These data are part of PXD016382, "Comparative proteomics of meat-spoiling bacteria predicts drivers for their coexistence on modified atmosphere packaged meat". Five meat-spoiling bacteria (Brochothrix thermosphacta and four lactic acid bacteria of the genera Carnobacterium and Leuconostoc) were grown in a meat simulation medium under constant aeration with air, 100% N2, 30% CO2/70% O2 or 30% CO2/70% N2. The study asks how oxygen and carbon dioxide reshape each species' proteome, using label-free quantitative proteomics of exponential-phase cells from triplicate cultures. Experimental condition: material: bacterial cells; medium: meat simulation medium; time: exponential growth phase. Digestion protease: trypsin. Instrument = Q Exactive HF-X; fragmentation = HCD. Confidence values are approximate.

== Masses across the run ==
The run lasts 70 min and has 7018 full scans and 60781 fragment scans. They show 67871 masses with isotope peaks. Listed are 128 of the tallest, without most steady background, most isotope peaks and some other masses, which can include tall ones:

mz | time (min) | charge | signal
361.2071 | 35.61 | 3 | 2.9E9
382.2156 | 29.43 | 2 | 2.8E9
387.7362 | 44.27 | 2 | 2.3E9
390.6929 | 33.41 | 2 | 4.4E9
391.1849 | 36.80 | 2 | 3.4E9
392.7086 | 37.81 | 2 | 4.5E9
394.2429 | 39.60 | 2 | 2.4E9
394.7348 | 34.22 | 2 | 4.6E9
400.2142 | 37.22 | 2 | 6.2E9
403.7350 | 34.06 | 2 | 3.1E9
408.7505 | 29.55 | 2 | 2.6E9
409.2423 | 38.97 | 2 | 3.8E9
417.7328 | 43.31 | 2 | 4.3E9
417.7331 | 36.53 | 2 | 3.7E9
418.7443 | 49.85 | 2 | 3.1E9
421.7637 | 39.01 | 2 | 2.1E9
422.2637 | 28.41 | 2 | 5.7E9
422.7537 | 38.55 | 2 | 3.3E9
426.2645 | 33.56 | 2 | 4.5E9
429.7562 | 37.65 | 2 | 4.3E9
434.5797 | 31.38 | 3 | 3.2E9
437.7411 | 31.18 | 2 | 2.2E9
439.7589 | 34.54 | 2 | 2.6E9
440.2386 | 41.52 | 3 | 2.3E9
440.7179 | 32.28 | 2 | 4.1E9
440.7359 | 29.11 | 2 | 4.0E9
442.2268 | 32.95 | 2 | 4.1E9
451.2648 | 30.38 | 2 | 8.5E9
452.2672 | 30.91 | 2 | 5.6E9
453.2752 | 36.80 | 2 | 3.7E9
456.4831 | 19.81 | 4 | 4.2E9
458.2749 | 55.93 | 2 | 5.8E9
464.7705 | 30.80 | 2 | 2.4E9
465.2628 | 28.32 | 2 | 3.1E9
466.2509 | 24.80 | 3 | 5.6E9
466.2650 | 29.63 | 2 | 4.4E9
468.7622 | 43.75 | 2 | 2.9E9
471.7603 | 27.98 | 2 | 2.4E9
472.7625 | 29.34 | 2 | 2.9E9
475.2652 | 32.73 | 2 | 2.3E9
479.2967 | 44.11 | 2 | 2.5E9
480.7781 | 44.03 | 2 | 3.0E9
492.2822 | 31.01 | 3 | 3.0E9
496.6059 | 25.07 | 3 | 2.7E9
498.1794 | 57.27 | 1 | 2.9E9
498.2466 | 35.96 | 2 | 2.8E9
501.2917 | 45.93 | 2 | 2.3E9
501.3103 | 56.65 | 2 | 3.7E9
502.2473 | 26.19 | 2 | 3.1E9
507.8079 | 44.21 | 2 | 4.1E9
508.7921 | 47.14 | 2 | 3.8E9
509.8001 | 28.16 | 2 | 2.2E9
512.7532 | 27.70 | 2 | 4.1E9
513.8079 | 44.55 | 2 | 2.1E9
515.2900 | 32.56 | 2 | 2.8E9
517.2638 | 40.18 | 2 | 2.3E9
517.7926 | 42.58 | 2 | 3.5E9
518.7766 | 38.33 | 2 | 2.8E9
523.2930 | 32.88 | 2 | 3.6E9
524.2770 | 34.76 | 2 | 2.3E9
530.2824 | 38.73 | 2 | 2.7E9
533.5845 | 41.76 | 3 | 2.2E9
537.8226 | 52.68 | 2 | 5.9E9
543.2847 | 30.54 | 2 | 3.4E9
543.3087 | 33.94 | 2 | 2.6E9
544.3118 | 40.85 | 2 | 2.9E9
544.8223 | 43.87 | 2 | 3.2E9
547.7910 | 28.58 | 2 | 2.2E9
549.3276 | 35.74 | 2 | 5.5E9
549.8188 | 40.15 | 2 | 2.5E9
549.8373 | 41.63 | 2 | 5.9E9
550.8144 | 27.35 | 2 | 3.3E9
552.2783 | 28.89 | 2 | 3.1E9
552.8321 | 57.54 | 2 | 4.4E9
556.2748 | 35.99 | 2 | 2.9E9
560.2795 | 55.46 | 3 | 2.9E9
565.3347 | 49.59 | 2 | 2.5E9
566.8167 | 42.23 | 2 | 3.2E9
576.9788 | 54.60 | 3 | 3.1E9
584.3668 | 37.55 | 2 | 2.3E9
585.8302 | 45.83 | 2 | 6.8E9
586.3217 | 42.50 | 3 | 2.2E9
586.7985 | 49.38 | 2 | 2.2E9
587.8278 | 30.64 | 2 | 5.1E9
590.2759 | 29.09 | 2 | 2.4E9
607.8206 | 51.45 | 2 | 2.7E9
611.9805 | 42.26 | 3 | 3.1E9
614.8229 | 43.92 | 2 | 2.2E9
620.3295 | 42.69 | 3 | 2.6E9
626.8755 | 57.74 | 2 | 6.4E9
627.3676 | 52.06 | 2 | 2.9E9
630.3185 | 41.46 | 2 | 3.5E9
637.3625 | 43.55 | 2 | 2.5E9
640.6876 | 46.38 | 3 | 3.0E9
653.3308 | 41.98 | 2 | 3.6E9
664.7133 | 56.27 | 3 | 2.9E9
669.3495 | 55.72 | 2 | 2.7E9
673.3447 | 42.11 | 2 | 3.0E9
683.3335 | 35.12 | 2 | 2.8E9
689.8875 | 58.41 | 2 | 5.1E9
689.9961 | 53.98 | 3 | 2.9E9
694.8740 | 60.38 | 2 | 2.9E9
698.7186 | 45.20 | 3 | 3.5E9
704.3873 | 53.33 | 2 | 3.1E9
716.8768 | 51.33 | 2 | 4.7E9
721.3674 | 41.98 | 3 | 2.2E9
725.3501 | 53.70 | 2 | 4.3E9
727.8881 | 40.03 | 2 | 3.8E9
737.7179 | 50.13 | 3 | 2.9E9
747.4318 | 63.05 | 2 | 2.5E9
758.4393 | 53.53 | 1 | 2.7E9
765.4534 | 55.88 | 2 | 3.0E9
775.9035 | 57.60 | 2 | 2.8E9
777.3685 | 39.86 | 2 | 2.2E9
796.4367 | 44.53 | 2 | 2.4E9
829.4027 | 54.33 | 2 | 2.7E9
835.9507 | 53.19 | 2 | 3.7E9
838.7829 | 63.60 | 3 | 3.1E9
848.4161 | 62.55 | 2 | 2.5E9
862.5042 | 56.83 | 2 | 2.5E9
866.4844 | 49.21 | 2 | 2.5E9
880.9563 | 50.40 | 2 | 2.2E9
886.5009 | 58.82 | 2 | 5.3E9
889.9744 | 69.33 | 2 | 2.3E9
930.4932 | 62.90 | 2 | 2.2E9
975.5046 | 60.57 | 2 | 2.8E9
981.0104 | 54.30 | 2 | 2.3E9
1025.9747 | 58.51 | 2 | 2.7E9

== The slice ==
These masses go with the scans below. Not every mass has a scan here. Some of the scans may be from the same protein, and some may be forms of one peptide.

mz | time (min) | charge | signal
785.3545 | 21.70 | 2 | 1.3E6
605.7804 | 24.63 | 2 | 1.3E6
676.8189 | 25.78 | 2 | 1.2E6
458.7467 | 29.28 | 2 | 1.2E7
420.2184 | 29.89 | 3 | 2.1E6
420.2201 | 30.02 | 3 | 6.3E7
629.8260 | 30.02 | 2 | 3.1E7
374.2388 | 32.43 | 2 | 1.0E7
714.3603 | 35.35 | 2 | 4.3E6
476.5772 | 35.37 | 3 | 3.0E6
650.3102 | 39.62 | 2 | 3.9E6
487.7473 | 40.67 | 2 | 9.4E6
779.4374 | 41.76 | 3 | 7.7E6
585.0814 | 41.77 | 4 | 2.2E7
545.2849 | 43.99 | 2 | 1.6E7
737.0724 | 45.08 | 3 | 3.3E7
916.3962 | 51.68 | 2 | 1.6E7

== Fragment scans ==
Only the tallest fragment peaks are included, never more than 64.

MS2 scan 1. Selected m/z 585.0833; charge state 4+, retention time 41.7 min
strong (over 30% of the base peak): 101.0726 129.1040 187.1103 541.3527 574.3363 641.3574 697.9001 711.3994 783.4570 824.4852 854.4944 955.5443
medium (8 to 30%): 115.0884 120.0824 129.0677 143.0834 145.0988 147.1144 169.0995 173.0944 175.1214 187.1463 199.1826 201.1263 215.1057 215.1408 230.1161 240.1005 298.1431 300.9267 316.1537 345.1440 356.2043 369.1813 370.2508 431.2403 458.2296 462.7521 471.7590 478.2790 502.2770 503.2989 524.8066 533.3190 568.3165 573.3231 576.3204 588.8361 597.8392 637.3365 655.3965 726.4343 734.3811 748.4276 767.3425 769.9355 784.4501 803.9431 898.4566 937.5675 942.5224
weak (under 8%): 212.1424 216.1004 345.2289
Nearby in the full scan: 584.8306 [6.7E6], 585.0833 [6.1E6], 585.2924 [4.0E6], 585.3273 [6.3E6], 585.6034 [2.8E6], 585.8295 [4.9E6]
ID: KLQSQQQTLSEQLIHAQTVR picked at isotope +1 - almost certain
Matched peaks:
101.07	imm Q
175.12	y1
345.14	int(SEQ)
356.20	y6++
370.25	b3
458.23	int(LSEQ)
462.75	b8-H2O++
471.76	b8++
503.30	y4
524.81	y9-NH3++
533.32	y9++
568.32	b5-NH3
574.34	y5
588.84	y10-H2O++
597.84	y10++
641.36	y11++
697.90	y12++
711.40	y6
748.43	y13++
803.94	y14-NH3++
824.49	y7
937.57	y8
942.52	b8

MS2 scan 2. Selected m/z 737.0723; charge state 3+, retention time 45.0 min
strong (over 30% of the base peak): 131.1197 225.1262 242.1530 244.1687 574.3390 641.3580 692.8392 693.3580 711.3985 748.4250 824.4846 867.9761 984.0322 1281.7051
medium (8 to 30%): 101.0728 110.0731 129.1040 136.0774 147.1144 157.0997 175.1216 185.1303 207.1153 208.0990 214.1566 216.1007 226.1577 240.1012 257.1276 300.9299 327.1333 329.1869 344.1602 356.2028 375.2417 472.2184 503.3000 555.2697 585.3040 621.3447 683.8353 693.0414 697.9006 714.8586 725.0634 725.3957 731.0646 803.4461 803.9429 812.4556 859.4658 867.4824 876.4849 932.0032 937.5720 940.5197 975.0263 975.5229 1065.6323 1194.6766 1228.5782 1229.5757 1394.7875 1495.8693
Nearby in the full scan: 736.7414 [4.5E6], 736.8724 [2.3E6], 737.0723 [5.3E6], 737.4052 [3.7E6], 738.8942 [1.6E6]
ID: LQSQQQTLSEQLIHAQTVR picked at isotope +1 - almost certain
Matched peaks:
101.07	imm Q
110.07	imm H
175.12	y1
214.16	a2
216.10	int(QS)
225.13	b2-NH3
242.15	b2
257.13	int(QQ)
329.19	b3
344.16	int(QSQ)
356.20	y6++
375.24	y3
472.22	int(QSQQ)
503.30	y4
574.34	y5
585.30	b5
641.36	y11++
697.90	y12++
711.40	y6
731.06	parent-NH3+++
748.43	y13++
803.45	y14-H2O++
803.94	y14-NH3++
812.46	y14++
824.48	y7
867.48	y15-H2O++
867.98	y15-NH3++
876.48	y15++
932.00	y16-NH3++
937.57	y8
940.52	y16++
975.03	y17-H2O++
975.52	y17-NH3++
984.03	y17++
1065.63	y9
1194.68	y10
1281.71	y11
1394.79	y12

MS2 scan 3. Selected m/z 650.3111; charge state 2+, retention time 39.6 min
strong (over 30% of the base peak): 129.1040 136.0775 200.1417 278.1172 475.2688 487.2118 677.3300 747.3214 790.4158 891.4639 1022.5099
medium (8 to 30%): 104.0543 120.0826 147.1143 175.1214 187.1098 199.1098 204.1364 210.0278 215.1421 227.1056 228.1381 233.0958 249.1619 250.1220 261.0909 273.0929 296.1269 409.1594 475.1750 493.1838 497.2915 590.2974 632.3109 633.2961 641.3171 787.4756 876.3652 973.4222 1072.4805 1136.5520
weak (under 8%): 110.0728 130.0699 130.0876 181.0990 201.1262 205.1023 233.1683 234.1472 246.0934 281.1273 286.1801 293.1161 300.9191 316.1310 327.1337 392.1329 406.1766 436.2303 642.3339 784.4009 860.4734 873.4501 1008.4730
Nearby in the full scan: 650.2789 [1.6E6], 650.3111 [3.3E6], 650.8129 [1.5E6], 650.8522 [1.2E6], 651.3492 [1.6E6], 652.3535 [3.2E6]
ID: YNMTLSDSNVR - almost certain
Matched peaks:
104.05	imm M
136.08	imm Y
175.12	y1
201.13	int(LS)
215.14	int(TL)
246.09	int(NM)
250.12	a2
261.09	b2-NH3
278.12	b2
392.13	b3-NH3
409.16	b3
475.27	y4
493.18	b4-NH3
590.30	y5
677.33	y6
790.42	y7
873.45	y8-H2O
891.46	y8
1022.51	y9
1136.55	y10

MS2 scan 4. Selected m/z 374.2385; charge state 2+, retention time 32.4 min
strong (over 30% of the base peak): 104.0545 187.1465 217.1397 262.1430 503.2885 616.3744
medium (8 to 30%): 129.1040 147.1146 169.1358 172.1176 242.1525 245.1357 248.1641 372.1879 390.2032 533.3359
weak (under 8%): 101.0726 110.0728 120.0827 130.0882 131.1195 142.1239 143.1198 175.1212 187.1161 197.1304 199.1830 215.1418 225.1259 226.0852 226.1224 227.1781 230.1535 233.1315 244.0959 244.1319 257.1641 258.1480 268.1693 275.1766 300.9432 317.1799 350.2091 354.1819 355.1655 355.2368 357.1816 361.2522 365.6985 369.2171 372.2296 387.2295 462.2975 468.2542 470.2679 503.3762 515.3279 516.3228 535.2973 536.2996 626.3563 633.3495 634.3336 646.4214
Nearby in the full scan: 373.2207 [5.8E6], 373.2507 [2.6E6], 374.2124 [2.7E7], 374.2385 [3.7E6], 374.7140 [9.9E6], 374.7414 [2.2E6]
ID: TIATLTK - almost certain
Matched peaks:
129.10	y1-H2O
130.09	y1-NH3
147.11	y1
187.15	a2
197.13	b2-H2O
215.14	b2
230.15	y2-H2O
248.16	y2
268.17	b3-H2O
361.25	y3
369.22	b4-H2O
387.23	b4
462.30	y4
515.33	y5-H2O
533.34	y5
646.42	y6

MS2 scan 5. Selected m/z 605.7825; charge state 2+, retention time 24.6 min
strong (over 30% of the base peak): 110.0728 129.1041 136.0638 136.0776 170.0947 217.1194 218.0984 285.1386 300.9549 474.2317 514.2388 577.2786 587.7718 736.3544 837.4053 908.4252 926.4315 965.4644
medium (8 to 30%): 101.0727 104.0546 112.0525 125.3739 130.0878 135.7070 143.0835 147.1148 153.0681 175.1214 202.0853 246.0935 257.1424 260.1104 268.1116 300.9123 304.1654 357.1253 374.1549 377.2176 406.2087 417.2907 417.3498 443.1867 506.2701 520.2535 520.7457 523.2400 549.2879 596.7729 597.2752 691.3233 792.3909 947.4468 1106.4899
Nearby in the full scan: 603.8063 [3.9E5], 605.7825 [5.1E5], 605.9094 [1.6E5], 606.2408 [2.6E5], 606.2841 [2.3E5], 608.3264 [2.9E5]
ID: NMQTETETTR - almost certain
Matched peaks:
101.07	imm Q
104.05	imm M
175.12	y1
218.10	a2
246.09	b2
357.13	b3-NH3
374.15	b3
377.22	y3
474.23	y8-H2O++
596.77	parent-H2O++
597.28	parent-H2O++ isotope
736.35	y6
837.41	y7
947.45	y8-H2O
965.46	y8

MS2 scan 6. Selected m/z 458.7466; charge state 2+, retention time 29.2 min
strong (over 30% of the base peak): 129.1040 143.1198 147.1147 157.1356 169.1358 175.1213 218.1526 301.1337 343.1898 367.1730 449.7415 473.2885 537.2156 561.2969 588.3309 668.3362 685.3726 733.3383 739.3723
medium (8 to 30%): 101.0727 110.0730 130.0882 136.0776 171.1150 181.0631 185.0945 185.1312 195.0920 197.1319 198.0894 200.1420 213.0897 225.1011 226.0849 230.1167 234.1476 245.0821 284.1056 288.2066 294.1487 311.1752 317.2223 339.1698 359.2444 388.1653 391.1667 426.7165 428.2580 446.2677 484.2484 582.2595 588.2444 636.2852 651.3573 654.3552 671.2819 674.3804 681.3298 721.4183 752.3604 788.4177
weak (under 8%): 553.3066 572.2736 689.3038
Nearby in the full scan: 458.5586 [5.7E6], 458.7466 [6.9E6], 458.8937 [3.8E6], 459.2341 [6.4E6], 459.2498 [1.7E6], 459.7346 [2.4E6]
ID: QNLDEVAK - almost certain
Matched peaks:
101.07	a1
129.10	y1-H2O
130.09	y1-NH3
147.11	y1
200.14	y2-H2O
218.15	y2
225.10	b2-H2O
226.08	b2-NH3
317.22	y3
339.17	b3-NH3
428.26	y4-H2O
446.27	y4
449.74	parent-H2O++
561.30	y5
582.26	b5-H2O
674.38	y6
681.33	b6-H2O
752.36	b7-H2O
788.42	y7

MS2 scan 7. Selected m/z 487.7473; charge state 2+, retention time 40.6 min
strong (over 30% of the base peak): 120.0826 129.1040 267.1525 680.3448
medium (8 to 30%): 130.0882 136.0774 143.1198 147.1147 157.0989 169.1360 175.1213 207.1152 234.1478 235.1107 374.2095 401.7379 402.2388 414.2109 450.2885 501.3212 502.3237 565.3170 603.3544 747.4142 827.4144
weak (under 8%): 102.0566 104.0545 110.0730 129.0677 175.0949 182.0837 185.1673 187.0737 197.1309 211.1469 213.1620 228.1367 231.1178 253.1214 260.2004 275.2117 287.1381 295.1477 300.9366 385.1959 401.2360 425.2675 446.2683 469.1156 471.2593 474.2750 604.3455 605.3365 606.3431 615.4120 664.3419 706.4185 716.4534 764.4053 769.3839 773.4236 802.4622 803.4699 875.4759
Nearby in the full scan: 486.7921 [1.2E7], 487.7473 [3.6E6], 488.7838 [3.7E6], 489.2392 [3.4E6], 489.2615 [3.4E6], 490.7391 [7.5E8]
ID: FFDDFKR - almost certain
Matched peaks:
120.08	imm F
175.12	y1
267.15	a2
295.15	b2
414.21	y6++
450.29	y3
565.32	y4
680.34	y5
827.41	y6

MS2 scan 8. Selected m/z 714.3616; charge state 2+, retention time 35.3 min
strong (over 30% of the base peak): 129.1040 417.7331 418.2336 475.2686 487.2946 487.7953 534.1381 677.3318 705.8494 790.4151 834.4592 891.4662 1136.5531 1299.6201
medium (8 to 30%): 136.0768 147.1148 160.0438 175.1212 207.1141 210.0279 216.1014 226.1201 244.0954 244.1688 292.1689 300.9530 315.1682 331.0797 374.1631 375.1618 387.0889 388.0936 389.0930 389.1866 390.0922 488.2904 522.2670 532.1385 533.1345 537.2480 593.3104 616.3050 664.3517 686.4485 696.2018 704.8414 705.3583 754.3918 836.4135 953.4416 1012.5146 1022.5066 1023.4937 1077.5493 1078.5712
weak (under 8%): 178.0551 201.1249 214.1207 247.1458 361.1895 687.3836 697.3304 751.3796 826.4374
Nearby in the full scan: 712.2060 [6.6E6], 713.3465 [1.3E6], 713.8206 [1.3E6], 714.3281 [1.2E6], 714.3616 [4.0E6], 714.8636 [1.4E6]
Against scan 3, this peptide measures about 128.10 Da heavier. Shared peaks include scan 3's y1, y4, y6, y7, y8, y9 and y10.
ID: KYNMTLSDSNVR - almost certain
Matched peaks:
136.08	imm Y
175.12	y1
292.17	b2
389.19	b3-NH3
475.27	y4
677.33	y6
705.36	parent-H2O++
705.85	parent-NH3++
790.42	y7
891.47	y8
953.44	b8
1022.51	y9
1136.55	y10
1299.62	y11

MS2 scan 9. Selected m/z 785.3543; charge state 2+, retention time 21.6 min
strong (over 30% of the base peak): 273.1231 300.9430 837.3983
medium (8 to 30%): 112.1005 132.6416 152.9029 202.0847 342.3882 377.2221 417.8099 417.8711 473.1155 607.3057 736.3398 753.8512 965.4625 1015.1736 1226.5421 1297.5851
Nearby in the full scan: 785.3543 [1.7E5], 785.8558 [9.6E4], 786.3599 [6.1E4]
Compared with scan 5, the neutral mass is about 359.14 Da heavier. Shared peaks include scan 5's y3, y6, y7 and y8.
ID: SNAANM(ox)QTETETTR - almost certain
Matched peaks:
202.08	b2
273.12	b3
377.22	y3
607.31	y5
736.34	y6
837.40	y7
965.46	y8
1226.54	y10
1297.59	y11

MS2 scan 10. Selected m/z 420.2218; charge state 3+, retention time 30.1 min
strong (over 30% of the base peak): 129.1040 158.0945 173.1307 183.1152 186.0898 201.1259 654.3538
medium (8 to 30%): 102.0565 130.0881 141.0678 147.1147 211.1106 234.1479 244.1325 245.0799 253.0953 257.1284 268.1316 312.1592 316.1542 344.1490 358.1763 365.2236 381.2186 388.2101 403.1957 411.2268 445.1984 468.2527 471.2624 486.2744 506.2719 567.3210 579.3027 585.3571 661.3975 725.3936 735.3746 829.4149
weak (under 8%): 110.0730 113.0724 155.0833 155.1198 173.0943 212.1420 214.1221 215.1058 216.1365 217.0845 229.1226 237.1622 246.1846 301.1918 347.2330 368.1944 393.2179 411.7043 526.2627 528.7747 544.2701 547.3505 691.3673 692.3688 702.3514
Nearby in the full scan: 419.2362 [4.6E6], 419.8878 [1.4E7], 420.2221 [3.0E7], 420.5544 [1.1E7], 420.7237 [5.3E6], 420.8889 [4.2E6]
ID: TTDHLNTELSK - highly likely
Matched peaks:
102.06	imm E
110.07	imm H
129.10	y1-H2O
130.09	y1-NH3
147.11	y1
216.14	y2-H2O
234.15	y2
347.23	y3
471.26	y8++
528.77	y9++
579.30	y10++
691.37	y6

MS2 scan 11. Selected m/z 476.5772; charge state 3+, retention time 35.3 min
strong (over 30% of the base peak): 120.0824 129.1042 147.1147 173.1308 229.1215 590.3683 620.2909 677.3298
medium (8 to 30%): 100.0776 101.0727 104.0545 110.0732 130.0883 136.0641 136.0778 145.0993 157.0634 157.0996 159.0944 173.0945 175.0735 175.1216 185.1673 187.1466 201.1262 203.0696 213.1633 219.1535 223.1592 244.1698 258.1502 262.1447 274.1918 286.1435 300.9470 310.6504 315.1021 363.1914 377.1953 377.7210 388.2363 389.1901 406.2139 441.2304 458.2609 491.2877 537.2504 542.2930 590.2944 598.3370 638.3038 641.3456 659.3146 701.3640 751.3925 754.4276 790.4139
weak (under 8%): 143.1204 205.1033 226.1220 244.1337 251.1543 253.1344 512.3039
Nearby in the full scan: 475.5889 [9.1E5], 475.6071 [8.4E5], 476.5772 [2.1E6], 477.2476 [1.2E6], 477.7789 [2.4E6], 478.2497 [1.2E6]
Same neutral mass as scan 8, in a different charge state and at about the same time. Recurring here: that scan's y1, y6 and y7.
ID: KYNMTLSDSNVR - almost certain
Matched peaks:
104.05	imm M
136.08	imm Y
175.12	y1
274.19	y2
310.65	b5-H2O++
388.24	y3
389.19	b3-NH3
406.21	b3
537.25	b4
590.29	y5
620.29	b5-H2O
638.30	b5
659.31	y6-H2O
677.33	y6
751.39	b6
790.41	y7

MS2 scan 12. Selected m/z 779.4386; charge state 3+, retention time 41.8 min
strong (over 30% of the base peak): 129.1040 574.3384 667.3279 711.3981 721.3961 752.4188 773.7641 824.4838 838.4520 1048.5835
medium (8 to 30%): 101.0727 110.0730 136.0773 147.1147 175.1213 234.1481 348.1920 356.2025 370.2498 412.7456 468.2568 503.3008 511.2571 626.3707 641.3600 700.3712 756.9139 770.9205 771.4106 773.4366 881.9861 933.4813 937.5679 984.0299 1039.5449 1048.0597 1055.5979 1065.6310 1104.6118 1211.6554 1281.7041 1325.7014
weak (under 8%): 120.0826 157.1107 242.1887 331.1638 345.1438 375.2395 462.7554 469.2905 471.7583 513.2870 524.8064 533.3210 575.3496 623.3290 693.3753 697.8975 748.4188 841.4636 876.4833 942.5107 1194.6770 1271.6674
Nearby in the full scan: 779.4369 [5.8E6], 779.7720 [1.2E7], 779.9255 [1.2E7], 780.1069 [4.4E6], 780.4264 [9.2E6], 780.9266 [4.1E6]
ID: KLQSQQQTLSEQLIHAQTVR - almost certain
Matched peaks:
101.07	imm Q
110.07	imm H
157.11	y1-H2O
175.12	y1
242.19	b2
345.14	int(SEQ)
356.20	y6++
370.25	b3
375.24	y3
412.75	y7++
462.76	b8-H2O++
469.29	y8++
471.76	b8++
503.30	y4
524.81	y9-NH3++
533.32	y9++
574.34	y5
641.36	y11++
697.90	y12++
700.37	b12++
711.40	y6
748.42	y13++
756.91	b13++
773.44	parent-H2O+++
773.76	parent-NH3+++
824.48	y7
841.46	b7
876.48	y15++
881.99	b15++
937.57	y8
942.51	b8
984.03	y17++
1039.54	y18-NH3++
1048.06	y18++
1055.60	b9
1065.63	y9
1104.61	y19++
1194.68	y10
1271.67	b11
1281.70	y11
Apparently also in the isolation window: RQEVLPDPIYNSK, charge 2, m/z 779.93; its peaks: y1 147.11, y2 234.15, y3 348.19, y4 511.26, b4 513.29, b5 626.37, y6 721.40, b7 838.45, y8 933.48, b10 1211.66, b11 1325.70

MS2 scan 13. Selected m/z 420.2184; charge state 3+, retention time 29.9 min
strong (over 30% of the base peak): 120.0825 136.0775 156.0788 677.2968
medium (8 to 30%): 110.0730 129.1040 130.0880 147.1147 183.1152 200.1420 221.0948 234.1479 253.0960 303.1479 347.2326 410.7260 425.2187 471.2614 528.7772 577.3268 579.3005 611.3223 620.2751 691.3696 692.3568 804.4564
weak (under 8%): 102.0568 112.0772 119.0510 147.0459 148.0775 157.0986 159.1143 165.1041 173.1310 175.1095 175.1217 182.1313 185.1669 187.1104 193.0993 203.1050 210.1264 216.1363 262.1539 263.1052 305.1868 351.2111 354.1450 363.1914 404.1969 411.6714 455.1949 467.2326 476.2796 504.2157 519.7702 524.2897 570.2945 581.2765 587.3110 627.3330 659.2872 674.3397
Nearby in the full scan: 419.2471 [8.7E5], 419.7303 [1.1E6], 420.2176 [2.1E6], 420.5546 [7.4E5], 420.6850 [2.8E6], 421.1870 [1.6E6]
The same precursor as scan 10 and at about the same time. The peaks in common include that scan's y1, y2, y3, y6, y8++, y9++ and y10++.
ID: TTDHLNTELSK - almost certain
Matched peaks:
102.06	imm E
110.07	imm H
129.10	y1-H2O
130.09	y1-NH3
147.11	y1
175.11	a2
203.11	b2
216.14	y2-H2O
234.15	y2
347.23	y3
354.15	int(TDH)
455.19	b4
467.23	int(TDHL)
471.26	y8++
476.28	y4
519.77	y9-H2O++
528.78	y9++
570.29	y10-H2O++
577.33	y5
579.30	y10++
674.34	y6-NH3
691.37	y6
804.46	y7

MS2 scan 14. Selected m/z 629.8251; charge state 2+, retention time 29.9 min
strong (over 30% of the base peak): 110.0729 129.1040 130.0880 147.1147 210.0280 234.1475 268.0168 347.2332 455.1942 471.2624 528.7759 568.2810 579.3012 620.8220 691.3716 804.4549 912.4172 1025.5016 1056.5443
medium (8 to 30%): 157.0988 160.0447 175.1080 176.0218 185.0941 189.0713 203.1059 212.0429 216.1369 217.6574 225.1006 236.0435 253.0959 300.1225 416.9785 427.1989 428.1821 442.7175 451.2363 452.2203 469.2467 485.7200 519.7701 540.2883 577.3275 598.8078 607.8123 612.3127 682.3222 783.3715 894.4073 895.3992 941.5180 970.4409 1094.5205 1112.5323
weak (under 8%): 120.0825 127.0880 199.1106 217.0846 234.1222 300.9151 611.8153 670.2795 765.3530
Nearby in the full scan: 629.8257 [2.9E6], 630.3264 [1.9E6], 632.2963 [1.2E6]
Same neutral mass as scan 13, in a different charge state and at about the same time. Shared peaks include that scan's y2, y3, y5, y6, y7, y8++, y9++ and y10++.
ID: TTDHLNTELSK - almost certain
Matched peaks:
110.07	imm H
129.10	y1-H2O
130.09	y1-NH3
147.11	y1
175.11	a2
185.09	b2-H2O
203.11	b2
216.14	y2-H2O
217.08	int(TD)
225.10	int(DH-CO)
234.15	y2
253.10	int(DH)
300.12	b3-H2O
347.23	y3
427.20	a4
455.19	b4
471.26	y8++
519.77	y9-H2O++
528.78	y9++
540.29	a5
568.28	b5
577.33	y5
579.30	y10++
620.82	parent-H2O++
682.32	b6
691.37	y6
783.37	b7
804.45	y7
894.41	b8-H2O
912.42	b8
941.52	y8
1025.50	b9
1056.54	y9
1094.52	b10-H2O
1112.53	b10

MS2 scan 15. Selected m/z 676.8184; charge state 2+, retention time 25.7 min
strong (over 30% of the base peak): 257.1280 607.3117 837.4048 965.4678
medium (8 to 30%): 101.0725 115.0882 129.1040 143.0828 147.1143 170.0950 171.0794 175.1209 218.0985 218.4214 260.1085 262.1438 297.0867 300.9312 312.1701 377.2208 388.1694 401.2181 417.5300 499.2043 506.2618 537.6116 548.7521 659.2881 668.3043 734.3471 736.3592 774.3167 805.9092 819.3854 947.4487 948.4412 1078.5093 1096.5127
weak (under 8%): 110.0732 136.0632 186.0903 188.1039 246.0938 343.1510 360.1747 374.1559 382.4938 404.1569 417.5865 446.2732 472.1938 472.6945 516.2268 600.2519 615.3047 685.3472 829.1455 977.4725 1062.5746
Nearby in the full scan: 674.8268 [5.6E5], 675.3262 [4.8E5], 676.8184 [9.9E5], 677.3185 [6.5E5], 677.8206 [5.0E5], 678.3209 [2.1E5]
Compared with scan 5, the neutral mass is about 142.07 Da heavier. Recurring here: that scan's y1, y3, y6, y7 and y8. Moved by the same mass: scan 5's b2 to 388.17 (b4 here), b3 to 516.23 (b5 here).
ID: AANMQTETETTR - almost certain
Matched peaks:
101.07	imm Q
115.09	a2
143.08	b2
175.12	y1
186.09	int(AN)
218.10	int(NM-CO)
246.09	int(NM)
257.13	b3
260.11	int(MQ)
360.17	y6-NH3++
374.16	int(NMQ)
377.22	y3
388.17	b4
499.20	b5-NH3
506.26	y4
516.23	b5
548.75	y9++
600.25	b6-NH3
607.31	y5
668.30	parent-NH3++
736.36	y6
819.39	y7-H2O
837.40	y7
947.45	y8-H2O
948.44	y8-NH3
965.47	y8
1078.51	y9-H2O
1096.51	y9

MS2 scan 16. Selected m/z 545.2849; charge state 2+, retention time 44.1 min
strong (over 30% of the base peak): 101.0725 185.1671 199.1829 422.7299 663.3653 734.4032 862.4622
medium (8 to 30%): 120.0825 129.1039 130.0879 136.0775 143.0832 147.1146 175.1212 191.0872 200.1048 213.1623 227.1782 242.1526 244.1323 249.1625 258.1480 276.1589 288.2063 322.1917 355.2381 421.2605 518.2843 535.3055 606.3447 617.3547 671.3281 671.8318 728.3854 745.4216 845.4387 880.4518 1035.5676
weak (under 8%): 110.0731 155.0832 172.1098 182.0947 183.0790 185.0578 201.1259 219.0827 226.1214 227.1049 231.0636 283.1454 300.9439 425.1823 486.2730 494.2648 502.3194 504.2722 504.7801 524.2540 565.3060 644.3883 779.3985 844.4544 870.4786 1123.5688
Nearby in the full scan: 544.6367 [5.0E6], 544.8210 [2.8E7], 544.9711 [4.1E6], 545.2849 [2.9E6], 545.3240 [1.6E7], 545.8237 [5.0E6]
ID: DDIQIDIEK picked at isotope +1 - highly likely
Matched peaks:
101.07	imm Q
129.10	y1-H2O
130.09	y1-NH3
147.11	y1
231.06	b2
258.15	y2-H2O
276.16	y2
504.27	y4
617.35	y5
728.39	y6-NH3
745.42	y6

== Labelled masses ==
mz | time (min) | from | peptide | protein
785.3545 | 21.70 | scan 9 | SNAANM(ox)QTETETTR | ftsL
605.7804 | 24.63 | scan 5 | NMQTETETTR | ftsL
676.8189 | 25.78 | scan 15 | AANMQTETETTR | ftsL
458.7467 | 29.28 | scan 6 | QNLDEVAK | ftsL
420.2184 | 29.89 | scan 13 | TTDHLNTELSK | Uncharacterized protein (A0ABS7V403)
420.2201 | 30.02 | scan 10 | TTDHLNTELSK | Uncharacterized protein (A0ABS7V403)
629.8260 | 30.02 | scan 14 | TTDHLNTELSK | Uncharacterized protein (A0ABS7V403)
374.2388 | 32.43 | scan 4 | TIATLTK | Uncharacterized protein (A0ABS7V403)
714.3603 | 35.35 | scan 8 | KYNMTLSDSNVR | ftsL
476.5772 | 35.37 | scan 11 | KYNMTLSDSNVR | ftsL
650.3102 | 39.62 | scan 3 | YNMTLSDSNVR | ftsL
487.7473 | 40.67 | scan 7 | FFDDFKR | Uncharacterized protein (A0ABS7V403)
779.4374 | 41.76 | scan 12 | KLQSQQQTLSEQLIHAQTVR | Uncharacterized protein (A0ABS7V403)
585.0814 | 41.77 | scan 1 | KLQSQQQTLSEQLIHAQTVR picked at isotope +1 | Uncharacterized protein (A0ABS7V403)
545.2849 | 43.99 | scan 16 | DDIQIDIEK picked at isotope +1 | Uncharacterized protein (A0ABS7V403)
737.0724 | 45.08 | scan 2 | LQSQQQTLSEQLIHAQTVR picked at isotope +1 | Uncharacterized protein (A0ABS7V403)
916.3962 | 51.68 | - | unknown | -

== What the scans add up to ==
- Scans 1, 2, 4, 7, 10, 12, 13, 14 and 16: 6 peptides of Uncharacterized protein (KIJ07_04465, A0ABS7V403). These scans cover residues 3-9, 16-51 and 66-76 of its 79 residues.
- Scans 3, 5, 6, 8, 9, 11 and 15: 6 peptides of Cell division protein FtsL (ftsL, A0AB35FYH4). These scans cover residues 65-78 and 95-114 of its 118 residues.